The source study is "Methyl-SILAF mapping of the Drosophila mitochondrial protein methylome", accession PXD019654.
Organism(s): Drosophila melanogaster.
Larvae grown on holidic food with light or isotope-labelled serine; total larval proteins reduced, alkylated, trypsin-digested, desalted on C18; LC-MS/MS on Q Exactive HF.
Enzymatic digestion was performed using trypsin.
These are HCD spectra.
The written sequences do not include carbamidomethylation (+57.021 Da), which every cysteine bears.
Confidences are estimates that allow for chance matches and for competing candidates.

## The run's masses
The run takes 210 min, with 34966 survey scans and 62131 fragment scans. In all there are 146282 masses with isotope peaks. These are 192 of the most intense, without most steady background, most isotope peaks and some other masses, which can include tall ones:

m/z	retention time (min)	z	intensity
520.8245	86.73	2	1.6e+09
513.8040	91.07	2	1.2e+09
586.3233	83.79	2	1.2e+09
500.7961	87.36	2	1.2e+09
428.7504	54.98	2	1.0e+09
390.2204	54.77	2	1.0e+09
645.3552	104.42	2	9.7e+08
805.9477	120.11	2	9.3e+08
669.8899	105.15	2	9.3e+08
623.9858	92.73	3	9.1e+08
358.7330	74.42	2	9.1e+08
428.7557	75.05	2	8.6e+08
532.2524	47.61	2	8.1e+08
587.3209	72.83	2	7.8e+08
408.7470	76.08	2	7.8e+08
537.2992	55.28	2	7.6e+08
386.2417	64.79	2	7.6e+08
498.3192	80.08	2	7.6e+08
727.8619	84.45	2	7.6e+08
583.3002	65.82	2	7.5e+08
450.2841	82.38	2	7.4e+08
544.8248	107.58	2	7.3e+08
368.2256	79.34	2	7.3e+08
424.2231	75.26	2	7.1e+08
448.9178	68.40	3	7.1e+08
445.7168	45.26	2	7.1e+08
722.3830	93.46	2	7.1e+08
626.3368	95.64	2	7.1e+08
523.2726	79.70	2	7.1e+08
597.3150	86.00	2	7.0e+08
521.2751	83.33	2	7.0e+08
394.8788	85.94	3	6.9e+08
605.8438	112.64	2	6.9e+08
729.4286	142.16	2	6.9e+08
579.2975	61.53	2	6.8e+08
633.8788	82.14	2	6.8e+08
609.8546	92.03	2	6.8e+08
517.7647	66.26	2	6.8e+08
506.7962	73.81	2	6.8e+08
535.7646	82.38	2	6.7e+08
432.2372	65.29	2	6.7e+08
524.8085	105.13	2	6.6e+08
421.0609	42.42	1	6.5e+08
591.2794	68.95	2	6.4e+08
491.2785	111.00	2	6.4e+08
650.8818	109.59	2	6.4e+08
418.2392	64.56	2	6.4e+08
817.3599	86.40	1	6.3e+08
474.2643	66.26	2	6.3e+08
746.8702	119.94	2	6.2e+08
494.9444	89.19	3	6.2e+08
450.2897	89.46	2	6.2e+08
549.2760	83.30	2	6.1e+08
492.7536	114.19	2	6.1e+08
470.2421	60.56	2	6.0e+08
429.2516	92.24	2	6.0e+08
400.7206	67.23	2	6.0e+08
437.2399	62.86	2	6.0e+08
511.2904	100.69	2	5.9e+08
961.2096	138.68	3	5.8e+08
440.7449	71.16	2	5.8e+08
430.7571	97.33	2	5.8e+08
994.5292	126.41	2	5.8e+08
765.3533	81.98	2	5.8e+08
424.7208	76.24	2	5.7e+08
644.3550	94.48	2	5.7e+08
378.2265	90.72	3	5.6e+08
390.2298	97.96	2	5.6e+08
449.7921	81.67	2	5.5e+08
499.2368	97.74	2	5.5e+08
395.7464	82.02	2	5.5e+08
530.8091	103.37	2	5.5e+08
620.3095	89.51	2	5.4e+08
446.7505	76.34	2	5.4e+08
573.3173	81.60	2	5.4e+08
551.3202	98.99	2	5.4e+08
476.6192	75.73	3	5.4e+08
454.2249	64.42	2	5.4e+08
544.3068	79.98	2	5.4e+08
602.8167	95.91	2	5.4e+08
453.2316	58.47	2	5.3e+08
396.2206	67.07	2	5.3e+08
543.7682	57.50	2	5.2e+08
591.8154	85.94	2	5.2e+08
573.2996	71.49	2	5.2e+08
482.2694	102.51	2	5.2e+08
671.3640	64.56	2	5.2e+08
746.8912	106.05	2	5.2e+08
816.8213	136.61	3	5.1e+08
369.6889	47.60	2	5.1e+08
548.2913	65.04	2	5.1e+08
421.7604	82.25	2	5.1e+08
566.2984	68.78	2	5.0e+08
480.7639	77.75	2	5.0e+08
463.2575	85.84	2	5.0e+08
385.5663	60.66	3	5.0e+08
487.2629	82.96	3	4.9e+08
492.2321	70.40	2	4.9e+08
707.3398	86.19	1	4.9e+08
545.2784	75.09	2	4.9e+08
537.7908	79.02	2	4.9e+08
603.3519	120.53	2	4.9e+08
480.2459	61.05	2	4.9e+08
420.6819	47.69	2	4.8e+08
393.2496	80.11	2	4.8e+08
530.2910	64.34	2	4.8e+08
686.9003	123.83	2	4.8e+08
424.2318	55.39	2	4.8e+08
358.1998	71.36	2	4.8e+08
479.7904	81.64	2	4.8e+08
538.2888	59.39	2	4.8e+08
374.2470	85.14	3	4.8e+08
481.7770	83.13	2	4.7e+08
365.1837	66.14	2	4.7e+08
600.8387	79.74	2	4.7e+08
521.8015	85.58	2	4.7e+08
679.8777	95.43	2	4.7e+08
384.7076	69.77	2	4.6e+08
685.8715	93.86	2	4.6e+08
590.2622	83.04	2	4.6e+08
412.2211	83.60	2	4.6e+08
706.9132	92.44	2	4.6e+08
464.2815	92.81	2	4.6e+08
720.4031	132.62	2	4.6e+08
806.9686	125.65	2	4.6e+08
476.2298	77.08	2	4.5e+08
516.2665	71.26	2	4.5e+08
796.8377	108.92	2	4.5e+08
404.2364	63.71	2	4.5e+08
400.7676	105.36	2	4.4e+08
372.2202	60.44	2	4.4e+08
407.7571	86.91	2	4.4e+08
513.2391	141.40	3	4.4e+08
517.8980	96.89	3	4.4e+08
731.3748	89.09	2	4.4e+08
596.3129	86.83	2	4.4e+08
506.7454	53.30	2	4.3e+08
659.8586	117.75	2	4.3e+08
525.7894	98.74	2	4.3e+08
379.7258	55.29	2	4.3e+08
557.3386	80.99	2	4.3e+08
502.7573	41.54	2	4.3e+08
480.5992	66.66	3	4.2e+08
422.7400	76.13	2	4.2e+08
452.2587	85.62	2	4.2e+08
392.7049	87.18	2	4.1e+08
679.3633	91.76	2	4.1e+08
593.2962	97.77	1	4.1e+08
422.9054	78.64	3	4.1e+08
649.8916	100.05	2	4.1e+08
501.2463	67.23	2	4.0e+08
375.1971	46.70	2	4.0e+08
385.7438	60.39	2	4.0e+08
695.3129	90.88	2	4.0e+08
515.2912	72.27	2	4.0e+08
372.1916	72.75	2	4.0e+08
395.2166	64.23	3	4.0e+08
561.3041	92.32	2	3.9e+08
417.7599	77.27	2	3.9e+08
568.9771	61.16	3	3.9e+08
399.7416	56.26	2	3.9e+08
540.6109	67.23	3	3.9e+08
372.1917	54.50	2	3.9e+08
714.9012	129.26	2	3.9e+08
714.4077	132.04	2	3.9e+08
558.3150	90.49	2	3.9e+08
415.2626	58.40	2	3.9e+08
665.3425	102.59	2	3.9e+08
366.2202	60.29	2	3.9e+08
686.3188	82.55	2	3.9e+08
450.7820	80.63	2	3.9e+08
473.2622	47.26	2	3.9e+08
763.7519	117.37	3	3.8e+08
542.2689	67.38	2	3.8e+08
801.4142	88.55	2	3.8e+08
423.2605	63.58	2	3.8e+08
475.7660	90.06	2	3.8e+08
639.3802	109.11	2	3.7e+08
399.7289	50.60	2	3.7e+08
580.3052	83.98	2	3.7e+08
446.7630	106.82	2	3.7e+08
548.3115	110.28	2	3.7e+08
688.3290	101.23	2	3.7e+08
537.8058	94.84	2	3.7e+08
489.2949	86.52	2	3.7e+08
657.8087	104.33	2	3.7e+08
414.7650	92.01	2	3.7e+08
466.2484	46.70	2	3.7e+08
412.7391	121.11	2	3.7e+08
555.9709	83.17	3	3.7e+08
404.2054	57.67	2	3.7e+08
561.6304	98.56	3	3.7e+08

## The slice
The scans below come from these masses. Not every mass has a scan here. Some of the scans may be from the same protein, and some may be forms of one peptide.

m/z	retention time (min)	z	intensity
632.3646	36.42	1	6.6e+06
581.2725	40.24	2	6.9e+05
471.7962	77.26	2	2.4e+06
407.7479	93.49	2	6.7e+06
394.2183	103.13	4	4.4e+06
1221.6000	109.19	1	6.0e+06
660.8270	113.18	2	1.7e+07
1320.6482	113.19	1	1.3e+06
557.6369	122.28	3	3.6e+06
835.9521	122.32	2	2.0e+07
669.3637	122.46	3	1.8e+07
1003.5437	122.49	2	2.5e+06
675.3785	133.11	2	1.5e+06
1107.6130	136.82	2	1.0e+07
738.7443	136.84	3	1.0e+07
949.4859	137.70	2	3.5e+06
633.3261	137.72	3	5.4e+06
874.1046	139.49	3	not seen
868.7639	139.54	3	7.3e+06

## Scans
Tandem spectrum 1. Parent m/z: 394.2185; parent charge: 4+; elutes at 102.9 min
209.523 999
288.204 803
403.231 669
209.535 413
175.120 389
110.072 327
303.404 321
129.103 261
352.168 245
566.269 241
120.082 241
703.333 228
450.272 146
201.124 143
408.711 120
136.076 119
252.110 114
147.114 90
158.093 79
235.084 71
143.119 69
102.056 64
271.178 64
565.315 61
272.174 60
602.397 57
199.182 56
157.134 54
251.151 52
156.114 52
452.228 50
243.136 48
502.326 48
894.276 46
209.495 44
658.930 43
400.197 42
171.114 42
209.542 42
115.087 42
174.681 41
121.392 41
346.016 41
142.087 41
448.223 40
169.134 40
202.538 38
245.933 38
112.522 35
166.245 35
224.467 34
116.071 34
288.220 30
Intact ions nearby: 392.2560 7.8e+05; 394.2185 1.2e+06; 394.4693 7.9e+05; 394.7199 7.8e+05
Match: NHSNIHILEIDLR
Probability: 99%
Peak labels: 175.120 is y1+ +R | 288.204 is y2+ +L | 403.231 is y3+ +D | 252.110 is b2+ +NH | 566.269 is b5+ +SNI | 703.333 is b6+ +H | 352.168 is b6++ | 408.711 is b7++ +I | 158.093 is y1-NH3+ | 271.178 is y2-NH3+ | 235.084 is b2-NH3+ | 400.197 is b7-NH3++ | 243.136 is LE internal | 251.151 is IH internal | 452.228 is HSNI internal | 102.056 is immonium E | 110.072 is immonium H

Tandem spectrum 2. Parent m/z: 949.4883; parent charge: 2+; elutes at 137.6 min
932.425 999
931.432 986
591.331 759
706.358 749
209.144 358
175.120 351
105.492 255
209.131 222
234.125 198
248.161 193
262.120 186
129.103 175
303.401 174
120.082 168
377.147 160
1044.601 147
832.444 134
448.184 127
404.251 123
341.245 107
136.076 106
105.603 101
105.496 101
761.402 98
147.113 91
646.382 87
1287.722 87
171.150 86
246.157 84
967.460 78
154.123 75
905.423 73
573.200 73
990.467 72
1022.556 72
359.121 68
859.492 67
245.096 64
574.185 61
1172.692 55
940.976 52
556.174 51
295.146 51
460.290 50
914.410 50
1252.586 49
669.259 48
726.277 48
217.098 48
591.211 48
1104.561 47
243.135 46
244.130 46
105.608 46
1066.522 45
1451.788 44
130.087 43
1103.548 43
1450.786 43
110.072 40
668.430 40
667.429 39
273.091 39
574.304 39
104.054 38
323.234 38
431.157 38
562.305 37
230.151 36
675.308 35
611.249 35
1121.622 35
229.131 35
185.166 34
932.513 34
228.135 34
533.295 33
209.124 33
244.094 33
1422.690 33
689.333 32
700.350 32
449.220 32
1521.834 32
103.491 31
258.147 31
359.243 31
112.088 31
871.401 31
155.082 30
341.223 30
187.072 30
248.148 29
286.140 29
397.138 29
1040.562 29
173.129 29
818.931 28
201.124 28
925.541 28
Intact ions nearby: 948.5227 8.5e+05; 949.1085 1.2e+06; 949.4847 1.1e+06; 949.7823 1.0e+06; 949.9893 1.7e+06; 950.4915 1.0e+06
Match: NFDAYDKLVADIEGVTK
Probability: 99%
Peak labels: 147.113 is y1+ +K | 248.161 is y2+ +T | 404.251 is y4+ +GV | 533.295 is y5+ +E | 646.382 is y6+ +I | 761.402 is y7+ +D | 832.444 is y8+ +A | 1044.601 is y10+ +LV | 1172.692 is y11+ +K | 1287.722 is y12+ +D | 1450.786 is y13+ +Y | 1521.834 is y14+ +A | 818.931 is y15++ +D | 262.120 is b2+ +NF | 377.147 is b3+ +D | 448.184 is b4+ +A | 611.249 is b5+ +Y | 726.277 is b6+ +D | 967.460 is b8+ +KL | 1066.522 is b9+ +V | 1252.586 is b11+ +AD | 129.103 is y1-H2O+ | 130.087 is y1-NH3+ | 230.151 is y2-H2O+ | 245.096 is b2-NH3+ | 431.157 is b4-NH3+ | 234.125 is a2+ | 940.976 is parent-NH3++ | 258.147 is GVT internal | 286.140 is VAD internal | 120.082 is immonium F | 136.076 is immonium Y | 1451.788 is y13+ isotope

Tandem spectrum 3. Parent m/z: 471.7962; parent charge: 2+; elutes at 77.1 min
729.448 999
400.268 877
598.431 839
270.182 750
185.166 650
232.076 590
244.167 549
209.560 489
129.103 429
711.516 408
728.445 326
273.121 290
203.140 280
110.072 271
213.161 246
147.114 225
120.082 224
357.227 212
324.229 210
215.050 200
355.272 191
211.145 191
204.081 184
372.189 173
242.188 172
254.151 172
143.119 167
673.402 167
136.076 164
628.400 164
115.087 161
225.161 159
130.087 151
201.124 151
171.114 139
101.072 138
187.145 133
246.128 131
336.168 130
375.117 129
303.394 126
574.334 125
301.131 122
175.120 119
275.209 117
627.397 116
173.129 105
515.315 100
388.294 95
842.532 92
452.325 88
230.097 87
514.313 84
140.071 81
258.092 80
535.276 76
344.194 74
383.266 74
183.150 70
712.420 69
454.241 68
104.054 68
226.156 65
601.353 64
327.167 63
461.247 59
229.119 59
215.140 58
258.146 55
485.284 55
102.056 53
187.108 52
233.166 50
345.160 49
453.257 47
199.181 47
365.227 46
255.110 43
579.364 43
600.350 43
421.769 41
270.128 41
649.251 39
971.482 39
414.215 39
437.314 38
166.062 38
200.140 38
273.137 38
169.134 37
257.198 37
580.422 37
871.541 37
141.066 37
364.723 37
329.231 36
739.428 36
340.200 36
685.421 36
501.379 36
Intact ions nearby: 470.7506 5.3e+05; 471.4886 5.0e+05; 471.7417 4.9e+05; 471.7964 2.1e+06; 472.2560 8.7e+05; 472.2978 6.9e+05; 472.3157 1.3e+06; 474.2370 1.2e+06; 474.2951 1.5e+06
Match: ACLPLLKK
Probability: 99%
Peak labels: 147.114 is y1+ +K | 275.209 is y2+ +K | 388.294 is y3+ +L | 501.379 is y4+ +L | 598.431 is y5+ +P | 711.516 is y6+ +L | 871.541 is y7+ +C | 232.076 is b2+ +AC | 345.160 is b3+ +L | 129.103 is y1-H2O+ | 130.087 is y1-NH3+ | 257.198 is y2-H2O+ | 204.081 is a2+

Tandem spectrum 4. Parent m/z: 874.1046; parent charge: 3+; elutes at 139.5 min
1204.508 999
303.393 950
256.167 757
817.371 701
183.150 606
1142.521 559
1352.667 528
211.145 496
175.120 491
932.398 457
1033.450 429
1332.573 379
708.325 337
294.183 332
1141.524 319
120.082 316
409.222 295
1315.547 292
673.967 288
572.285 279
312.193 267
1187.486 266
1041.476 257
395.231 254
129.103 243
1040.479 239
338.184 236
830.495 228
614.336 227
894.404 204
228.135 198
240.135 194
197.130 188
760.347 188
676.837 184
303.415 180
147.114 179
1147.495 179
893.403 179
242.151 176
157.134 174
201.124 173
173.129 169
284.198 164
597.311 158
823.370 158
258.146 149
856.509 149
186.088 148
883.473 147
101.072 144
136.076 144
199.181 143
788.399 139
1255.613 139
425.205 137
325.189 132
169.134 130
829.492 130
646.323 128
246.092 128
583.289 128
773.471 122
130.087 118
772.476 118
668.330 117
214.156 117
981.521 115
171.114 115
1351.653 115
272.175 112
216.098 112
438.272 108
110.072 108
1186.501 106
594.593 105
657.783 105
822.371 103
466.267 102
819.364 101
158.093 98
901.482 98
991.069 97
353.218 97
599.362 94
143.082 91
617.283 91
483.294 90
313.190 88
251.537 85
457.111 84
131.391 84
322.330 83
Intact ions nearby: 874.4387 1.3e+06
Match: AAIINM[Oxidation]SSILGSIQGNTDGGMYAYR selected as M+1
Probability: 90%
Peak labels: 175.120 is y1+ +R | 338.184 is y2+ +Y | 409.222 is y3+ +A | 572.285 is y4+ +Y | 760.347 is y6+ +GM | 817.371 is y7+ +G | 932.398 is y8+ +D | 1033.450 is y9+ +T | 1147.495 is y10+ +N | 1204.508 is y11+ +G | 1332.573 is y12+ +Q | 143.082 is b2+ +AA | 256.167 is b3+ +I | 483.294 is b5+ +IN | 158.093 is y1-NH3+ | 1186.501 is y11-H2O+ | 1187.486 is y11-NH3+ | 1315.547 is y12-NH3+ | 657.783 is y12-H2O++ | 466.267 is b5-NH3+ | 240.135 is LGS-H2O internal | 246.092 is GGM internal | 258.146 is LGS internal | 284.198 is ILG internal | 101.072 is immonium Q | 136.076 is immonium Y

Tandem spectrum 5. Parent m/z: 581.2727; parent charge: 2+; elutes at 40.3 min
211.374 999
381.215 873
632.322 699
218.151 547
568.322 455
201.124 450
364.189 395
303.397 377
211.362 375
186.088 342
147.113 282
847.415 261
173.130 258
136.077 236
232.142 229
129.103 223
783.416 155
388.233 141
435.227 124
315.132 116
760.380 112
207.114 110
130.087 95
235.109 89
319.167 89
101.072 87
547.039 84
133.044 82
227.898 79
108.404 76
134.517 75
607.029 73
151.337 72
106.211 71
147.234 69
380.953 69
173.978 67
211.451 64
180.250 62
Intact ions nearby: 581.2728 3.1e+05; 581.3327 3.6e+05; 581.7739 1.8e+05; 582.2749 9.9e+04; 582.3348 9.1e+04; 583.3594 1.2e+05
Match: ANESQPM[Oxidation]GVGR
Probability: 99%
Peak labels: 232.142 is y2+ +GR | 388.233 is y4+ +GV | 632.322 is y6+ +PM[Oxidation] | 760.380 is y7+ +Q | 847.415 is y8+ +S | 186.088 is b2+ +AN | 315.132 is b3+ +E | 568.322 is y6-CH4SO+ | 783.416 is y8-CH4SO+ | 101.072 is immonium Q

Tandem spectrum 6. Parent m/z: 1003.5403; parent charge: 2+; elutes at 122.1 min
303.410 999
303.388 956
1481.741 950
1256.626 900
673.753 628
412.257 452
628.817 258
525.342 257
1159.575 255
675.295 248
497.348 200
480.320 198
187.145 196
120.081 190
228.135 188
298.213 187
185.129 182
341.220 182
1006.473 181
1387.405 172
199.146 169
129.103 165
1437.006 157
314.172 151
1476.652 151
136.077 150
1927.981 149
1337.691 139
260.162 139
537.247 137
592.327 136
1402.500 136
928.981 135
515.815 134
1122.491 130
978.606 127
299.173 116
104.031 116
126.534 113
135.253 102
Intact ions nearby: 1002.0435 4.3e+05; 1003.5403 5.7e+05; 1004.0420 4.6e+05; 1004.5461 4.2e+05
Match: ALLNLPQPPQHLFTTCR
Probability: 90%
Peak labels: 537.247 is y4+ | 1159.575 is y9+ | 1256.626 is y10+ +P | 628.817 is y10++ | 1481.741 is y12+ +PQ | 185.129 is b2+ +AL | 298.213 is b3+ +L | 412.257 is b4+ +N | 525.342 is b5+ +L | 497.348 is a5+ | 341.220 is LLN internal | 120.081 is immonium F

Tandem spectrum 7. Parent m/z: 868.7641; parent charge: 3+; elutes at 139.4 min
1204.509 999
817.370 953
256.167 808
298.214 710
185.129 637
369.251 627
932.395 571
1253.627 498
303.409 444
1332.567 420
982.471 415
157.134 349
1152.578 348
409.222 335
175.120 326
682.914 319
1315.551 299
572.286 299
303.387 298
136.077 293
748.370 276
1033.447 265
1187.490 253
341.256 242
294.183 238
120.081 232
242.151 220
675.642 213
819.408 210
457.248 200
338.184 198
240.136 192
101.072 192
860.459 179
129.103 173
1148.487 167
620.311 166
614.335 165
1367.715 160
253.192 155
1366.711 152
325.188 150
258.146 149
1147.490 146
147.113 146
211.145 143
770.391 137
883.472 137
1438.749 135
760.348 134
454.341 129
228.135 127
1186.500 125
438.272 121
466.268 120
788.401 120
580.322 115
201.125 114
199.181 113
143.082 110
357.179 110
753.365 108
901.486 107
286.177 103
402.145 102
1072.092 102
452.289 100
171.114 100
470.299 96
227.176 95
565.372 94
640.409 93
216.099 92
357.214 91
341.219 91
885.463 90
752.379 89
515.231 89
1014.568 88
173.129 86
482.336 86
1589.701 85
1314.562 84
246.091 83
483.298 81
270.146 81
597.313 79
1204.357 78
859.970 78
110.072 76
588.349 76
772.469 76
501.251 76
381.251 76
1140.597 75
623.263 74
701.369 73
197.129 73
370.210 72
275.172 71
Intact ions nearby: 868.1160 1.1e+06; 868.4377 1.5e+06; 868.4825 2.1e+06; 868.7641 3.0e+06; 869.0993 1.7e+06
Match: AAIINMSSILGSIQGNTDGGMYAYR selected as M+1
Probability: 99%
Peak labels: 175.120 is y1+ +R | 338.184 is y2+ +Y | 409.222 is y3+ +A | 572.286 is y4+ +Y | 760.348 is y6+ +GM | 817.370 is y7+ +G | 932.395 is y8+ +D | 1033.447 is y9+ +T | 1147.490 is y10+ +N | 1204.509 is y11+ +G | 1332.567 is y12+ +Q | 1589.701 is y15+ +GSI | 143.082 is b2+ +AA | 256.167 is b3+ +I | 369.251 is b4+ +I | 483.298 is b5+ +N | 614.335 is b6+ +M | 701.369 is b7+ +S | 788.401 is b8+ +S | 901.486 is b9+ +I | 1014.568 is b10+ +L | 1186.500 is y11-H2O+ | 1187.490 is y11-NH3+ | 1314.562 is y12-H2O+ | 1315.551 is y12-NH3+ | 466.268 is b5-NH3+ | 597.313 is b6-NH3+ | 770.391 is b8-H2O+ | 883.472 is b9-H2O+ | 341.256 is a4+ | 157.134 is AI-CO internal | 171.114 is LG internal | 173.129 is SI-CO internal | 185.129 is AI internal | 199.181 is II-CO internal | 201.125 is SI internal | 216.099 is NT internal | 227.176 is II internal | 228.135 is IN internal | 240.136 is LGS-H2O internal | 242.151 is IQ internal | 246.091 is NM internal | 258.146 is LGS internal | 298.214 is AII internal | 341.219 is IIN internal | 101.072 is immonium Q | 136.077 is immonium Y | 1148.487 is y10+ isotope

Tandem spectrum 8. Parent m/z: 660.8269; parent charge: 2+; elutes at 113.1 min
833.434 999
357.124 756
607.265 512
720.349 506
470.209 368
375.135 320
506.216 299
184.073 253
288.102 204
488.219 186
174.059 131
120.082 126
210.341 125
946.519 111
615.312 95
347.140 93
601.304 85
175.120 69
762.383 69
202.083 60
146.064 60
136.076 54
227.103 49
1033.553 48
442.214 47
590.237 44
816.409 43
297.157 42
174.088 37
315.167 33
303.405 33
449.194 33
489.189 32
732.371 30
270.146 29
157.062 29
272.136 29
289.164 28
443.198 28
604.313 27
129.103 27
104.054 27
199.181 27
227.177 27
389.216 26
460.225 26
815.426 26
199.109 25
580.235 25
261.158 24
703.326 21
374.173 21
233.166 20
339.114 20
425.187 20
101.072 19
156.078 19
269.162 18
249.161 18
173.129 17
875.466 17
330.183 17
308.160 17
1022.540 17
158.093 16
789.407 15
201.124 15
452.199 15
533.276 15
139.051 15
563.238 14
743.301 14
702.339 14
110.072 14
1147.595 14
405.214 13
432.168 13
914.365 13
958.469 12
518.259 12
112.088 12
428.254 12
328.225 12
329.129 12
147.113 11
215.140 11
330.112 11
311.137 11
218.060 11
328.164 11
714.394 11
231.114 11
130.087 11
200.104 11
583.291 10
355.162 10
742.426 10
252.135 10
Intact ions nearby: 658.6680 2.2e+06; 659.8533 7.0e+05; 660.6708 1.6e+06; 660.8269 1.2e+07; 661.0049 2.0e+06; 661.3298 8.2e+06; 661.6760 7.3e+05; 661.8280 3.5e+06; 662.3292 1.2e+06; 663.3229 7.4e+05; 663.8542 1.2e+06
Match: [Acetyl]-MNSILITGCNR
Probability: 99%
Peak labels: 175.120 is y1+ +R | 289.164 is y2+ +N | 449.194 is y3+ +C | 506.216 is y4+ +G | 607.265 is y5+ +T | 720.349 is y6+ +I | 833.434 is y7+ +L | 946.519 is y8+ +I | 1033.553 is y9+ +S | 1147.595 is y10+ +N | 174.059 is b1+ +[Acetyl]-M | 288.102 is b2+ +N | 375.135 is b3+ +S | 488.219 is b4+ +I | 601.304 is b5+ +L | 714.394 is b6+ +I | 158.093 is y1-NH3+ | 272.136 is y2-NH3+ | 432.168 is y3-NH3+ | 489.189 is y4-NH3+ | 590.237 is y5-NH3+ | 702.339 is y6-H2O+ | 703.326 is y6-NH3+ | 816.409 is y7-NH3+ | 357.124 is b3-H2O+ | 470.209 is b4-H2O+ | 583.291 is b5-H2O+ | 146.064 is a1+ | 347.140 is a3+ | 460.225 is a4+ | 173.129 is SI-CO internal | 174.088 is NS-CO internal | 184.073 is NS-H2O internal | 199.181 is IL-CO internal | 201.124 is SI internal | 202.083 is NS internal | 215.140 is IT internal | 218.060 is GC internal | 227.177 is IL internal | 297.157 is NSI-H2O internal | 315.167 is NSI internal | 328.225 is LIT internal | 428.254 is NSIL internal | 104.054 is immonium M | 112.088 is immonium R-NH3
Another precursor seems to contribute: YLQQAQPEFIFPEGANK, charge 3, m/z 660.67; its peaks: 147.113 is y1+ | 261.158 is y2+ | 389.216 is y4+ | 405.214 is b3+ | 518.259 is y5+ | 533.276 is b4+ | 604.313 is b5+ | 615.312 is y6+ | 732.371 is b6+ | 762.383 is y7+ | 875.466 is y8+ | 958.469 is b8+ | 1022.540 is y9+

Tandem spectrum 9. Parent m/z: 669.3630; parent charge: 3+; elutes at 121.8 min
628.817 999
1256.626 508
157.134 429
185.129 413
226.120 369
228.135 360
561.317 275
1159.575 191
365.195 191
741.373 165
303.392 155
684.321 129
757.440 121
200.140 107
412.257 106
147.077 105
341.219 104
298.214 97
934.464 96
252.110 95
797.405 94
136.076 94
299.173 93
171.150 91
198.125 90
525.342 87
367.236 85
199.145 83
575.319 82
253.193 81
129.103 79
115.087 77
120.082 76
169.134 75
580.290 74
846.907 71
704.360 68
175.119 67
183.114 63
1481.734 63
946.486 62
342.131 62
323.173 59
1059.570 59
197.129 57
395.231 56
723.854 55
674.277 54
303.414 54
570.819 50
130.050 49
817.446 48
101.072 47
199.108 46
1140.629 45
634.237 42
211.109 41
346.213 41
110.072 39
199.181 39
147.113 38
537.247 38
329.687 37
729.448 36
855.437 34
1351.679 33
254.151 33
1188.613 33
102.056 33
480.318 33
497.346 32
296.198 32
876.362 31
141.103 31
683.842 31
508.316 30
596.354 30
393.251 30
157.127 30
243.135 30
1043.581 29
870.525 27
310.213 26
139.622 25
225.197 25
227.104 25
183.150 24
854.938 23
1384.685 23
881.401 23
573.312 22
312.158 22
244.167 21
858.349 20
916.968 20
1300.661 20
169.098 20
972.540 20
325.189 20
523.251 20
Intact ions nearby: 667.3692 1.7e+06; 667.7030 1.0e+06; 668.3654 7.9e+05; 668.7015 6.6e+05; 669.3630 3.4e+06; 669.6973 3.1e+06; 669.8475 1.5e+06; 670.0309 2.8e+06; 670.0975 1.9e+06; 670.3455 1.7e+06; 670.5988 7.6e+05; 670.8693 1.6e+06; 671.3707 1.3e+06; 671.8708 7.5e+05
Same neutral mass as scan 6, in a different charge state and at about the same time. Recurring here: that scan's b3+, b4+, b5+, y4+, y9+, y10+, y10++ and y12+.
Match: ALLNLPQPPQHLFTTCR
Probability: 99%
Peak labels: 175.119 is y1+ +R | 537.247 is y4+ +TTC | 684.321 is y5+ +F | 797.405 is y6+ +L | 934.464 is y7+ +H | 1159.575 is y9+ +PQ | 580.290 is y9++ | 1256.626 is y10+ +P | 628.817 is y10++ | 1384.685 is y11+ +Q | 1481.734 is y12+ +P | 741.373 is y12++ | 854.938 is y14++ +NL | 185.129 is b2+ +AL | 298.214 is b3+ +L | 412.257 is b4+ +N | 525.342 is b5+ +L | 523.251 is y8-NH3++ | 683.842 is y11-H2O++ | 395.231 is b4-NH3+ | 508.316 is b5-NH3+ | 157.134 is a2+ | 497.346 is a5+ | 198.125 is PQ-CO internal | 200.140 is LN-CO internal | 226.120 is PQ internal | 228.135 is LN internal | 323.173 is PQP internal | 325.189 is NLP internal | 341.219 is LLN internal | 101.072 is immonium Q | 110.072 is immonium H | 120.082 is immonium F | 855.437 is y14++ isotope

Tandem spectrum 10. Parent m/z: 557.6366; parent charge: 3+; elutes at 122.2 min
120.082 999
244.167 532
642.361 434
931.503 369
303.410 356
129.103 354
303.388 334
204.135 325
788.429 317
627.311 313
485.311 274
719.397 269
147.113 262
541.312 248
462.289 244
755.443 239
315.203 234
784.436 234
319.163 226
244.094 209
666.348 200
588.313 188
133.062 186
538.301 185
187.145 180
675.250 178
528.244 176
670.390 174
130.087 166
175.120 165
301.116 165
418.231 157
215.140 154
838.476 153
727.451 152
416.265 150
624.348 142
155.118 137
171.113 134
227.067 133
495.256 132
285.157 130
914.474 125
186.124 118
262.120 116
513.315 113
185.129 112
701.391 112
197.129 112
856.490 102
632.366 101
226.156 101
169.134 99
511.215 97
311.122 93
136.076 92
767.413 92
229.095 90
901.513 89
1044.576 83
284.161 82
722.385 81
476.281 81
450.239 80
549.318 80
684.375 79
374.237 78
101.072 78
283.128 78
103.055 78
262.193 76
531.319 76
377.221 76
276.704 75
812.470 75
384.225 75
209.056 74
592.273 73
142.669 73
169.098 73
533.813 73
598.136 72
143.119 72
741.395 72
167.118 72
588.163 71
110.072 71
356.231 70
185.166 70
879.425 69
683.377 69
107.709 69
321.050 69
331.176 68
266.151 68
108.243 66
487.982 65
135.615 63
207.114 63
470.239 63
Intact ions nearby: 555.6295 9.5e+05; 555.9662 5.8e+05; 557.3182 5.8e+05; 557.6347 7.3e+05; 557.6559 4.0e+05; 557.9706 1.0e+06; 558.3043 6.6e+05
Match: DQGLNVLFNNAGIAPK
Probability: 99%
Peak labels: 147.113 is y1+ +K | 244.167 is y2+ +P | 315.203 is y3+ +A | 485.311 is y5+ +GI | 670.390 is y7+ +NA | 784.436 is y8+ +N | 931.503 is y9+ +F | 244.094 is b2+ +DQ | 301.116 is b3+ +G | 528.244 is b5+ +LN | 627.311 is b6+ +V | 129.103 is y1-H2O+ | 130.087 is y1-NH3+ | 226.156 is y2-H2O+ | 767.413 is y8-NH3+ | 914.474 is y9-NH3+ | 227.067 is b2-NH3+ | 511.215 is b5-NH3+ | 722.385 is b7-H2O+ | 285.157 is GLN internal | 384.225 is GLNV internal | 101.072 is immonium Q | 120.082 is immonium F

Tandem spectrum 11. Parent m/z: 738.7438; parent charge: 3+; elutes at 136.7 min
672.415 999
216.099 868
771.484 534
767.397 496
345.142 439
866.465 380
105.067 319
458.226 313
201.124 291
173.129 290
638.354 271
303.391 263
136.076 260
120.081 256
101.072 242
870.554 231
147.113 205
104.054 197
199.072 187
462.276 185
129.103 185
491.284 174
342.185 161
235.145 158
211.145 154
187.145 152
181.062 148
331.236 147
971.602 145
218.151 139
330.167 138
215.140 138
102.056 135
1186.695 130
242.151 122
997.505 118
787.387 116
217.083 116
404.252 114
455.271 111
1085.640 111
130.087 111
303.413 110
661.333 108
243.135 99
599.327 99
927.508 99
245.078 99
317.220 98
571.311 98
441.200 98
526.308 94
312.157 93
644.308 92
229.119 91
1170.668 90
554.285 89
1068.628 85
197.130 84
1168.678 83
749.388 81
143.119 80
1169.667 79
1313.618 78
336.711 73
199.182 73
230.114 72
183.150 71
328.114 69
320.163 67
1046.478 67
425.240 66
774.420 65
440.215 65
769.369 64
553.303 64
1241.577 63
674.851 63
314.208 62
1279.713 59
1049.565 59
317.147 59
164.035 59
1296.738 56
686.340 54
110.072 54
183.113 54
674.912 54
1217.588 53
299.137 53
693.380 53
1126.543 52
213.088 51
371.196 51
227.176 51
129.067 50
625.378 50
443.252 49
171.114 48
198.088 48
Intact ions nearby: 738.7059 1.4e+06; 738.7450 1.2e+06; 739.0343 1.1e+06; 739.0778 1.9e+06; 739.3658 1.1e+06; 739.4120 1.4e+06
Match: SQELLDTLQTNTVVPIMLAK
Probability: 99%
Peak labels: 147.113 is y1+ +K | 218.151 is y2+ +A | 331.236 is y3+ +L | 462.276 is y4+ +M | 672.415 is y6+ +PI | 336.711 is y6++ | 771.484 is y7+ +V | 870.554 is y8+ +V | 971.602 is y9+ +T | 1085.640 is y10+ +N | 1186.695 is y11+ +T | 216.099 is b2+ +SQ | 345.142 is b3+ +E | 458.226 is b4+ +L | 571.311 is b5+ +L | 686.340 is b6+ +D | 787.387 is b7+ +T | 129.103 is y1-H2O+ | 130.087 is y1-NH3+ | 201.124 is y2-NH3+ | 314.208 is y3-NH3+ | 1168.678 is y11-H2O+ | 1169.667 is y11-NH3+ | 1296.738 is y12-H2O+ | 198.088 is b2-H2O+ | 199.072 is b2-NH3+ | 328.114 is b3-NH3+ | 440.215 is b4-H2O+ | 441.200 is b4-NH3+ | 553.303 is b5-H2O+ | 554.285 is b5-NH3+ | 317.147 is a3+ | 183.150 is PI-CO internal | 187.145 is TL-CO internal | 197.130 is VP internal | 199.182 is LL-CO internal | 211.145 is PI internal | 215.140 is TL internal | 217.083 is DT internal | 227.176 is LL internal | 229.119 is LD internal | 230.114 is QT internal | 242.151 is LQ internal | 243.135 is EL internal | 312.157 is LDT-H2O internal | 330.167 is LDT internal | 342.185 is PIM internal | 371.196 is QEL internal | 443.252 is LLDT internal | 455.271 is PIML internal | 526.308 is PIMLA internal | 101.072 is immonium Q | 102.056 is immonium E | 104.054 is immonium M | 1170.668 is y11-NH3+ isotope

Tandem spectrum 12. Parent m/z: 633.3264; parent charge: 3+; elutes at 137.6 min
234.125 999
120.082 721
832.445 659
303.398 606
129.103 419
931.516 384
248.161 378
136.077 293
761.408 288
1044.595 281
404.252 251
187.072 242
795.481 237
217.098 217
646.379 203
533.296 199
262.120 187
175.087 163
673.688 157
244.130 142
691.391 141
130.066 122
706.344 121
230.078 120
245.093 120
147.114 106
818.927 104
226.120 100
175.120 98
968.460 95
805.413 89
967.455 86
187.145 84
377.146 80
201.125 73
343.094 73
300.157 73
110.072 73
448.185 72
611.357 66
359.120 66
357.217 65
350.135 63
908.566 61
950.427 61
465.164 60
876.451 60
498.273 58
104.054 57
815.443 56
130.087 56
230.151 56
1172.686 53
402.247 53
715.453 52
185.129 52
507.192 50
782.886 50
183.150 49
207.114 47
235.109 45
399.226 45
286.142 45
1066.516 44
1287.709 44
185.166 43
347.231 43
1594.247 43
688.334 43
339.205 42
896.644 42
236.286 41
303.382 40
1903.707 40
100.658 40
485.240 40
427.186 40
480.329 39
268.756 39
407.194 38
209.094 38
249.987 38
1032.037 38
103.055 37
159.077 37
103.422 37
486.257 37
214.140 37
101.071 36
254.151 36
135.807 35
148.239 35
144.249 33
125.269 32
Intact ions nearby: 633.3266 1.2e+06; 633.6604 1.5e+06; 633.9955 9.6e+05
The same neutral mass as scan 2, at another charge and at about the same time. Shared peaks include that scan's y5+, y6+, y7+, y8+, y10+, y11+, y12+ and y15++.
Match: NFDAYDKLVADIEGVTK
Probability: 99%
Peak labels: 147.114 is y1+ +K | 248.161 is y2+ +T | 347.231 is y3+ +V | 404.252 is y4+ +G | 533.296 is y5+ +E | 646.379 is y6+ +I | 761.408 is y7+ +D | 832.445 is y8+ +A | 931.516 is y9+ +V | 1044.595 is y10+ +L | 1172.686 is y11+ +K | 1287.709 is y12+ +D | 818.927 is y15++ +DAY | 262.120 is b2+ +NF | 377.146 is b3+ +D | 448.185 is b4+ +A | 967.455 is b8+ | 1066.516 is b9+ +V | 129.103 is y1-H2O+ | 130.087 is y1-NH3+ | 230.151 is y2-H2O+ | 245.093 is b2-NH3+ | 950.427 is b8-NH3+ | 234.125 is a2+ | 159.077 is DA-CO internal | 187.072 is DA internal | 201.125 is VT internal | 207.114 is AY-CO internal | 235.109 is AY internal | 244.130 is DK internal | 286.142 is VAD internal | 300.157 is ADI internal | 350.135 is DAY internal | 357.217 is DKL internal | 399.226 is LVAD internal | 407.194 is YDK internal | 465.164 is DAYD internal | 120.082 is immonium F | 136.077 is immonium Y | 968.460 is b8+ isotope

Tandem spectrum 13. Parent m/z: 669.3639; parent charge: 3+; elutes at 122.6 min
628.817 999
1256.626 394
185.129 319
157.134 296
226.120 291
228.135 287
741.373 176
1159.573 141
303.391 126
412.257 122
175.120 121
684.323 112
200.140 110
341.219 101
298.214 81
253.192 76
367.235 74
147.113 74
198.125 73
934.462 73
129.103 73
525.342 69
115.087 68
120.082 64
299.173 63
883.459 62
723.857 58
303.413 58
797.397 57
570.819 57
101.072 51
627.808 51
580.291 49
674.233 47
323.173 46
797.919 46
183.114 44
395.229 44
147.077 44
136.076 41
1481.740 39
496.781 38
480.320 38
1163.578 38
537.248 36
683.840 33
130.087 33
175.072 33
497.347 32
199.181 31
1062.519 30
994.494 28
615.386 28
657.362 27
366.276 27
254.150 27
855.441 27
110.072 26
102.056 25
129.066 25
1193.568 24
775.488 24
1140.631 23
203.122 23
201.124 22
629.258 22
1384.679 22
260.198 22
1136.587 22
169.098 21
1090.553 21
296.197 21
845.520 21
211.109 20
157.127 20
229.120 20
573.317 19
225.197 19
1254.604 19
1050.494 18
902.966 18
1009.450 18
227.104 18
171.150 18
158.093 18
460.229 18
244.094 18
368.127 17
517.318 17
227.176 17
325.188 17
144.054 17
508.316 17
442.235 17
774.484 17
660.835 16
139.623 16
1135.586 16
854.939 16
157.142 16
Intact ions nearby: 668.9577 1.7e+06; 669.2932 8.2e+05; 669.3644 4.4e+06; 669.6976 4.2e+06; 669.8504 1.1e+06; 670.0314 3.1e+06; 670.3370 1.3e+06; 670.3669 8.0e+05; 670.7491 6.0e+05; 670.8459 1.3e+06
Same precursor as scan 9. Recurring here: scan 9's y9+, y9++, y10+, y10++, y11+, y12+, y12++ and y14++.
Match: ALLNLPQPPQHLFTTCR
Probability: 99%
Peak labels: 175.120 is y1+ +R | 537.248 is y4+ +TTC | 684.323 is y5+ +F | 797.397 is y6+ +L | 934.462 is y7+ +H | 1062.519 is y8+ +Q | 1159.573 is y9+ +P | 580.291 is y9++ | 1256.626 is y10+ +P | 628.817 is y10++ | 1384.679 is y11+ +Q | 1481.740 is y12+ +P | 741.373 is y12++ | 797.919 is y13++ +L | 854.939 is y14++ +N | 185.129 is b2+ +AL | 298.214 is b3+ +L | 412.257 is b4+ +N | 525.342 is b5+ +L | 158.093 is y1-NH3+ | 683.840 is y11-H2O++ | 902.966 is y15-NH3++ | 395.229 is b4-NH3+ | 508.316 is b5-NH3+ | 157.134 is a2+ | 497.347 is a5+ | 198.125 is PQ-CO internal | 199.181 is LL-CO internal | 200.140 is LN-CO internal | 226.120 is PQ internal | 227.176 is LL internal | 228.135 is LN internal | 323.173 is PQP internal | 325.188 is NLP internal | 341.219 is LLN internal | 460.229 is PPQH internal | 573.317 is PPQHL internal | 101.072 is immonium Q | 110.072 is immonium H | 120.082 is immonium F | 855.441 is y14++ isotope

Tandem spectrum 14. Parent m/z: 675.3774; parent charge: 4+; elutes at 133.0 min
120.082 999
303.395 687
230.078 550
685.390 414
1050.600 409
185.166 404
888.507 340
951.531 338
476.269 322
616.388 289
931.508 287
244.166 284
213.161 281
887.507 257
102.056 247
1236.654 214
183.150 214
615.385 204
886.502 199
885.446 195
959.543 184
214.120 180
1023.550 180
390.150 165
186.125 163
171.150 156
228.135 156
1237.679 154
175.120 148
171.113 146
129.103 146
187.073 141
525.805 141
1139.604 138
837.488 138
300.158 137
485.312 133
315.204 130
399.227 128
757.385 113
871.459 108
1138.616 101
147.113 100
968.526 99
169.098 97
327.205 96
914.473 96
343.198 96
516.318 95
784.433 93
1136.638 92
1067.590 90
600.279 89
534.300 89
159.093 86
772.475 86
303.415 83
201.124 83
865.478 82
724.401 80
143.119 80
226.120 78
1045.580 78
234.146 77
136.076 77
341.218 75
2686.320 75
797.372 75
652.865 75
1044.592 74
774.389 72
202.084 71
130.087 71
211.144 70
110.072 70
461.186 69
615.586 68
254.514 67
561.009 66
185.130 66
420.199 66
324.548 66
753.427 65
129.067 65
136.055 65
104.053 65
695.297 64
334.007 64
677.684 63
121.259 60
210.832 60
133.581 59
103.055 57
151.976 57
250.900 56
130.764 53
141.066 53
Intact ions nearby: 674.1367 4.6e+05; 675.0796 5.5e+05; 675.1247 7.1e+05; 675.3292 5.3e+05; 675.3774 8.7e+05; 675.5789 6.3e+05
Match: LVADIEGVTKDQGLNVLFNNAGIAPK selected as M+2
Probability: 90%
Peak labels: 147.113 is y1+ +K | 244.166 is y2+ +P | 315.204 is y3+ +A | 485.312 is y5+ +GI | 784.433 is y8+ +NNA | 931.508 is y9+ +F | 1044.592 is y10+ +L | 213.161 is b2+ +LV | 399.227 is b4+ +AD | 129.103 is y1-H2O+ | 130.087 is y1-NH3+ | 914.473 is y9-NH3+ | 185.166 is a2+ | 300.158 is ADI internal | 327.205 is LNV internal | 102.056 is immonium E | 120.082 is immonium F

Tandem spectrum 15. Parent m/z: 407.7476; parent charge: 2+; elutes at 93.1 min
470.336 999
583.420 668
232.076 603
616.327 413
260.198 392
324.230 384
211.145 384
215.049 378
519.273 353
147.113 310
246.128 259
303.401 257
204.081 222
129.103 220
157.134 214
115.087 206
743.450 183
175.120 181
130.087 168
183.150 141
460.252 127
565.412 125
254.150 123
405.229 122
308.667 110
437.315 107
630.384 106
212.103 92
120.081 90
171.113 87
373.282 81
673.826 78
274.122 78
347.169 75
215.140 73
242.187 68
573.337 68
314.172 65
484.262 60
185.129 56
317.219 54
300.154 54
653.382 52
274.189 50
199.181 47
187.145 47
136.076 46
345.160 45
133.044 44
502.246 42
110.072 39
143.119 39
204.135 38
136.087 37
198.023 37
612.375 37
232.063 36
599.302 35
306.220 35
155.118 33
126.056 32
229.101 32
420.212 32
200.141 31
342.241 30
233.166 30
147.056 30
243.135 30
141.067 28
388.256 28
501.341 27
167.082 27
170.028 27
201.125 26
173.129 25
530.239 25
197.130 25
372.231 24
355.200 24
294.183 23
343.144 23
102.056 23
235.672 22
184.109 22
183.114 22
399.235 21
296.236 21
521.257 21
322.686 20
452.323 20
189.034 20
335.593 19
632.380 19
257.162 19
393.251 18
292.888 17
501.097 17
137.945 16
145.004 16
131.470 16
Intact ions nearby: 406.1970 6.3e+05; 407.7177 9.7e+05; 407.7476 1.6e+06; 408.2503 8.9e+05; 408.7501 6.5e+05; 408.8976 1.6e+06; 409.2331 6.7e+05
Against scan 3, the neutral mass is about 128.10 Da lighter. Shared peaks include that scan's b2+, b3+ and y1+. Shifted by that mass: scan 3's y3+ to 260.198 (y2+ here), y4+ to 373.282 (y3+ here), y5+ to 470.336 (y4+ here), y6+ to 583.420 (y5+ here), y7+ to 743.450 (y6+ here).
Match: ACLPLLK
Probability: 99%
Peak labels: 147.113 is y1+ +K | 260.198 is y2+ +L | 373.282 is y3+ +L | 470.336 is y4+ +P | 235.672 is y4++ | 583.420 is y5+ +L | 743.450 is y6+ +C | 372.231 is y6++ | 232.076 is b2+ +AC | 345.160 is b3+ +L | 129.103 is y1-H2O+ | 130.087 is y1-NH3+ | 242.187 is y2-H2O+ | 452.323 is y4-H2O+ | 204.081 is a2+ | 399.235 is parent-NH3++ | 324.230 is LPL internal | 437.315 is LPLL internal | 484.262 is CLPL internal | 133.044 is immonium C(cam)

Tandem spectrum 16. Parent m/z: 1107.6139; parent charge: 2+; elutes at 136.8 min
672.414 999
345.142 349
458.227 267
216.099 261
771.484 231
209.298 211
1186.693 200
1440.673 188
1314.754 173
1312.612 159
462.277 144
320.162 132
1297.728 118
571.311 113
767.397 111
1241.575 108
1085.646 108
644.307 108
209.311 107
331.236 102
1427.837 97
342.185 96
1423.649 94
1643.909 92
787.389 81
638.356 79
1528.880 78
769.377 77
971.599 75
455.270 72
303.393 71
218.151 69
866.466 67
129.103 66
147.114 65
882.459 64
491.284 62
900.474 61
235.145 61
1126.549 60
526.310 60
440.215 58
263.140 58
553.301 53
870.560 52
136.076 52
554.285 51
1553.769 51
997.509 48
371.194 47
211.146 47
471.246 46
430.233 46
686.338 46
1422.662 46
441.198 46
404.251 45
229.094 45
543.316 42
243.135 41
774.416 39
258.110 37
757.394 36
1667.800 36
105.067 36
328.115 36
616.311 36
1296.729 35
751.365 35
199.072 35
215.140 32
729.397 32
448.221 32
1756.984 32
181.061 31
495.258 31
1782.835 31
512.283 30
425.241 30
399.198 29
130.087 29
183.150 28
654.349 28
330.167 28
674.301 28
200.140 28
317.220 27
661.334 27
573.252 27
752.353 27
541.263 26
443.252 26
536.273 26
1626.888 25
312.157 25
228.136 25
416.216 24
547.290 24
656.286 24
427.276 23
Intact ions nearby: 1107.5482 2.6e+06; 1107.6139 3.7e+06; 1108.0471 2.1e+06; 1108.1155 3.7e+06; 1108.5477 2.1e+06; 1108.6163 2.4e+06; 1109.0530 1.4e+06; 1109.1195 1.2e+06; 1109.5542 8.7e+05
The same neutral mass as scan 11, at another charge and at about the same time. Shared peaks include that scan's y3+, y4+, y6+, y7+, y8+, y9+, y10+ and y11+.
Match: SQELLDTLQTNTVVPIMLAK
Probability: 99%
Peak labels: 147.114 is y1+ +K | 218.151 is y2+ +A | 331.236 is y3+ +L | 462.277 is y4+ +M | 672.414 is y6+ +PI | 771.484 is y7+ +V | 870.560 is y8+ +V | 971.599 is y9+ +T | 1085.646 is y10+ +N | 1186.693 is y11+ +T | 1314.754 is y12+ +Q | 1427.837 is y13+ +L | 1528.880 is y14+ +T | 1643.909 is y15+ +D | 1756.984 is y16+ +L | 216.099 is b2+ +SQ | 345.142 is b3+ +E | 458.227 is b4+ +L | 571.311 is b5+ +L | 686.338 is b6+ +D | 787.389 is b7+ +T | 900.474 is b8+ +L | 129.103 is y1-H2O+ | 130.087 is y1-NH3+ | 200.140 is y2-H2O+ | 1296.729 is y12-H2O+ | 1297.728 is y12-NH3+ | 1626.888 is y15-NH3+ | 199.072 is b2-NH3+ | 328.115 is b3-NH3+ | 440.215 is b4-H2O+ | 441.198 is b4-NH3+ | 553.301 is b5-H2O+ | 554.285 is b5-NH3+ | 769.377 is b7-H2O+ | 882.459 is b8-H2O+ | 430.233 is a4+ | 543.316 is a5+ | 183.150 is PI-CO internal | 211.146 is PI internal | 215.140 is TL internal | 243.135 is EL internal | 258.110 is QE internal | 312.157 is LDT-H2O internal | 330.167 is LDT internal | 342.185 is PIM internal | 371.194 is QEL internal | 416.216 is TNTV internal | 443.252 is LLDT internal | 455.270 is PIML internal | 471.246 is ELLD internal | 526.310 is PIMLA internal
Another precursor seems to contribute: VYGLNNIQADEMVEFSSGLK, charge 2, m/z 1107.54; its peaks: 263.140 is b2+ | 317.220 is y3+ | 320.162 is b3+ | 404.251 is y4+ | 491.284 is y5+ | 547.290 is b5+ | 638.356 is y6+ | 661.334 is b6+ | 767.397 is y7+ | 774.416 is b7+ | 866.466 is y8+ | 997.509 is y9+ | 1126.549 is y10+ | 1241.575 is y11+ | 1312.612 is y12+ | 1440.673 is y13+ | 1553.769 is y14+ | 1667.800 is y15+

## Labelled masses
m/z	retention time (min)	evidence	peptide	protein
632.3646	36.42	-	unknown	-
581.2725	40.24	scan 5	ANESQPM[Oxidation]GVGR	sni
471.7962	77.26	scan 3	ACLPLLKK	sni
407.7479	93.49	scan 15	ACLPLLK	sni
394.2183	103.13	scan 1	NHSNIHILEIDLR	sni
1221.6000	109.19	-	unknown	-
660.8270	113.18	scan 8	[Acetyl]-MNSILITGCNR	sni
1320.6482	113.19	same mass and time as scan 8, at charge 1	[Acetyl]-MNSILITGCNR	sni
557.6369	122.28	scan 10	DQGLNVLFNNAGIAPK	sni
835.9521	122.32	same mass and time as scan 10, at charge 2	DQGLNVLFNNAGIAPK	sni
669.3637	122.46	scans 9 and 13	ALLNLPQPPQHLFTTCR	sni
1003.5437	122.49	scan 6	ALLNLPQPPQHLFTTCR	sni
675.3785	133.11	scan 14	LVADIEGVTKDQGLNVLFNNAGIAPK selected as M+2	sni
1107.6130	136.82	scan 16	SQELLDTLQTNTVVPIMLAK	sni
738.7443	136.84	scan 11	SQELLDTLQTNTVVPIMLAK	sni
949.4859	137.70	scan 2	NFDAYDKLVADIEGVTK	sni
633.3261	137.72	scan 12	NFDAYDKLVADIEGVTK	sni
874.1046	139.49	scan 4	AAIINM[Oxidation]SSILGSIQGNTDGGMYAYR selected as M+1	sni
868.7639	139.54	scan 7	AAIINMSSILGSIQGNTDGGMYAYR selected as M+1	sni

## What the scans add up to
- Scans 1, 2, 3, 4, 5, 6, 7, 8, 9, 10, 11, 12, 13, 14, 15 and 16: 11 peptides of LD36273p (sni, Q9W3H4). These scans cover residues 1-11, 20-36, 50-95, 104-131 and 135-170 of its 247 residues.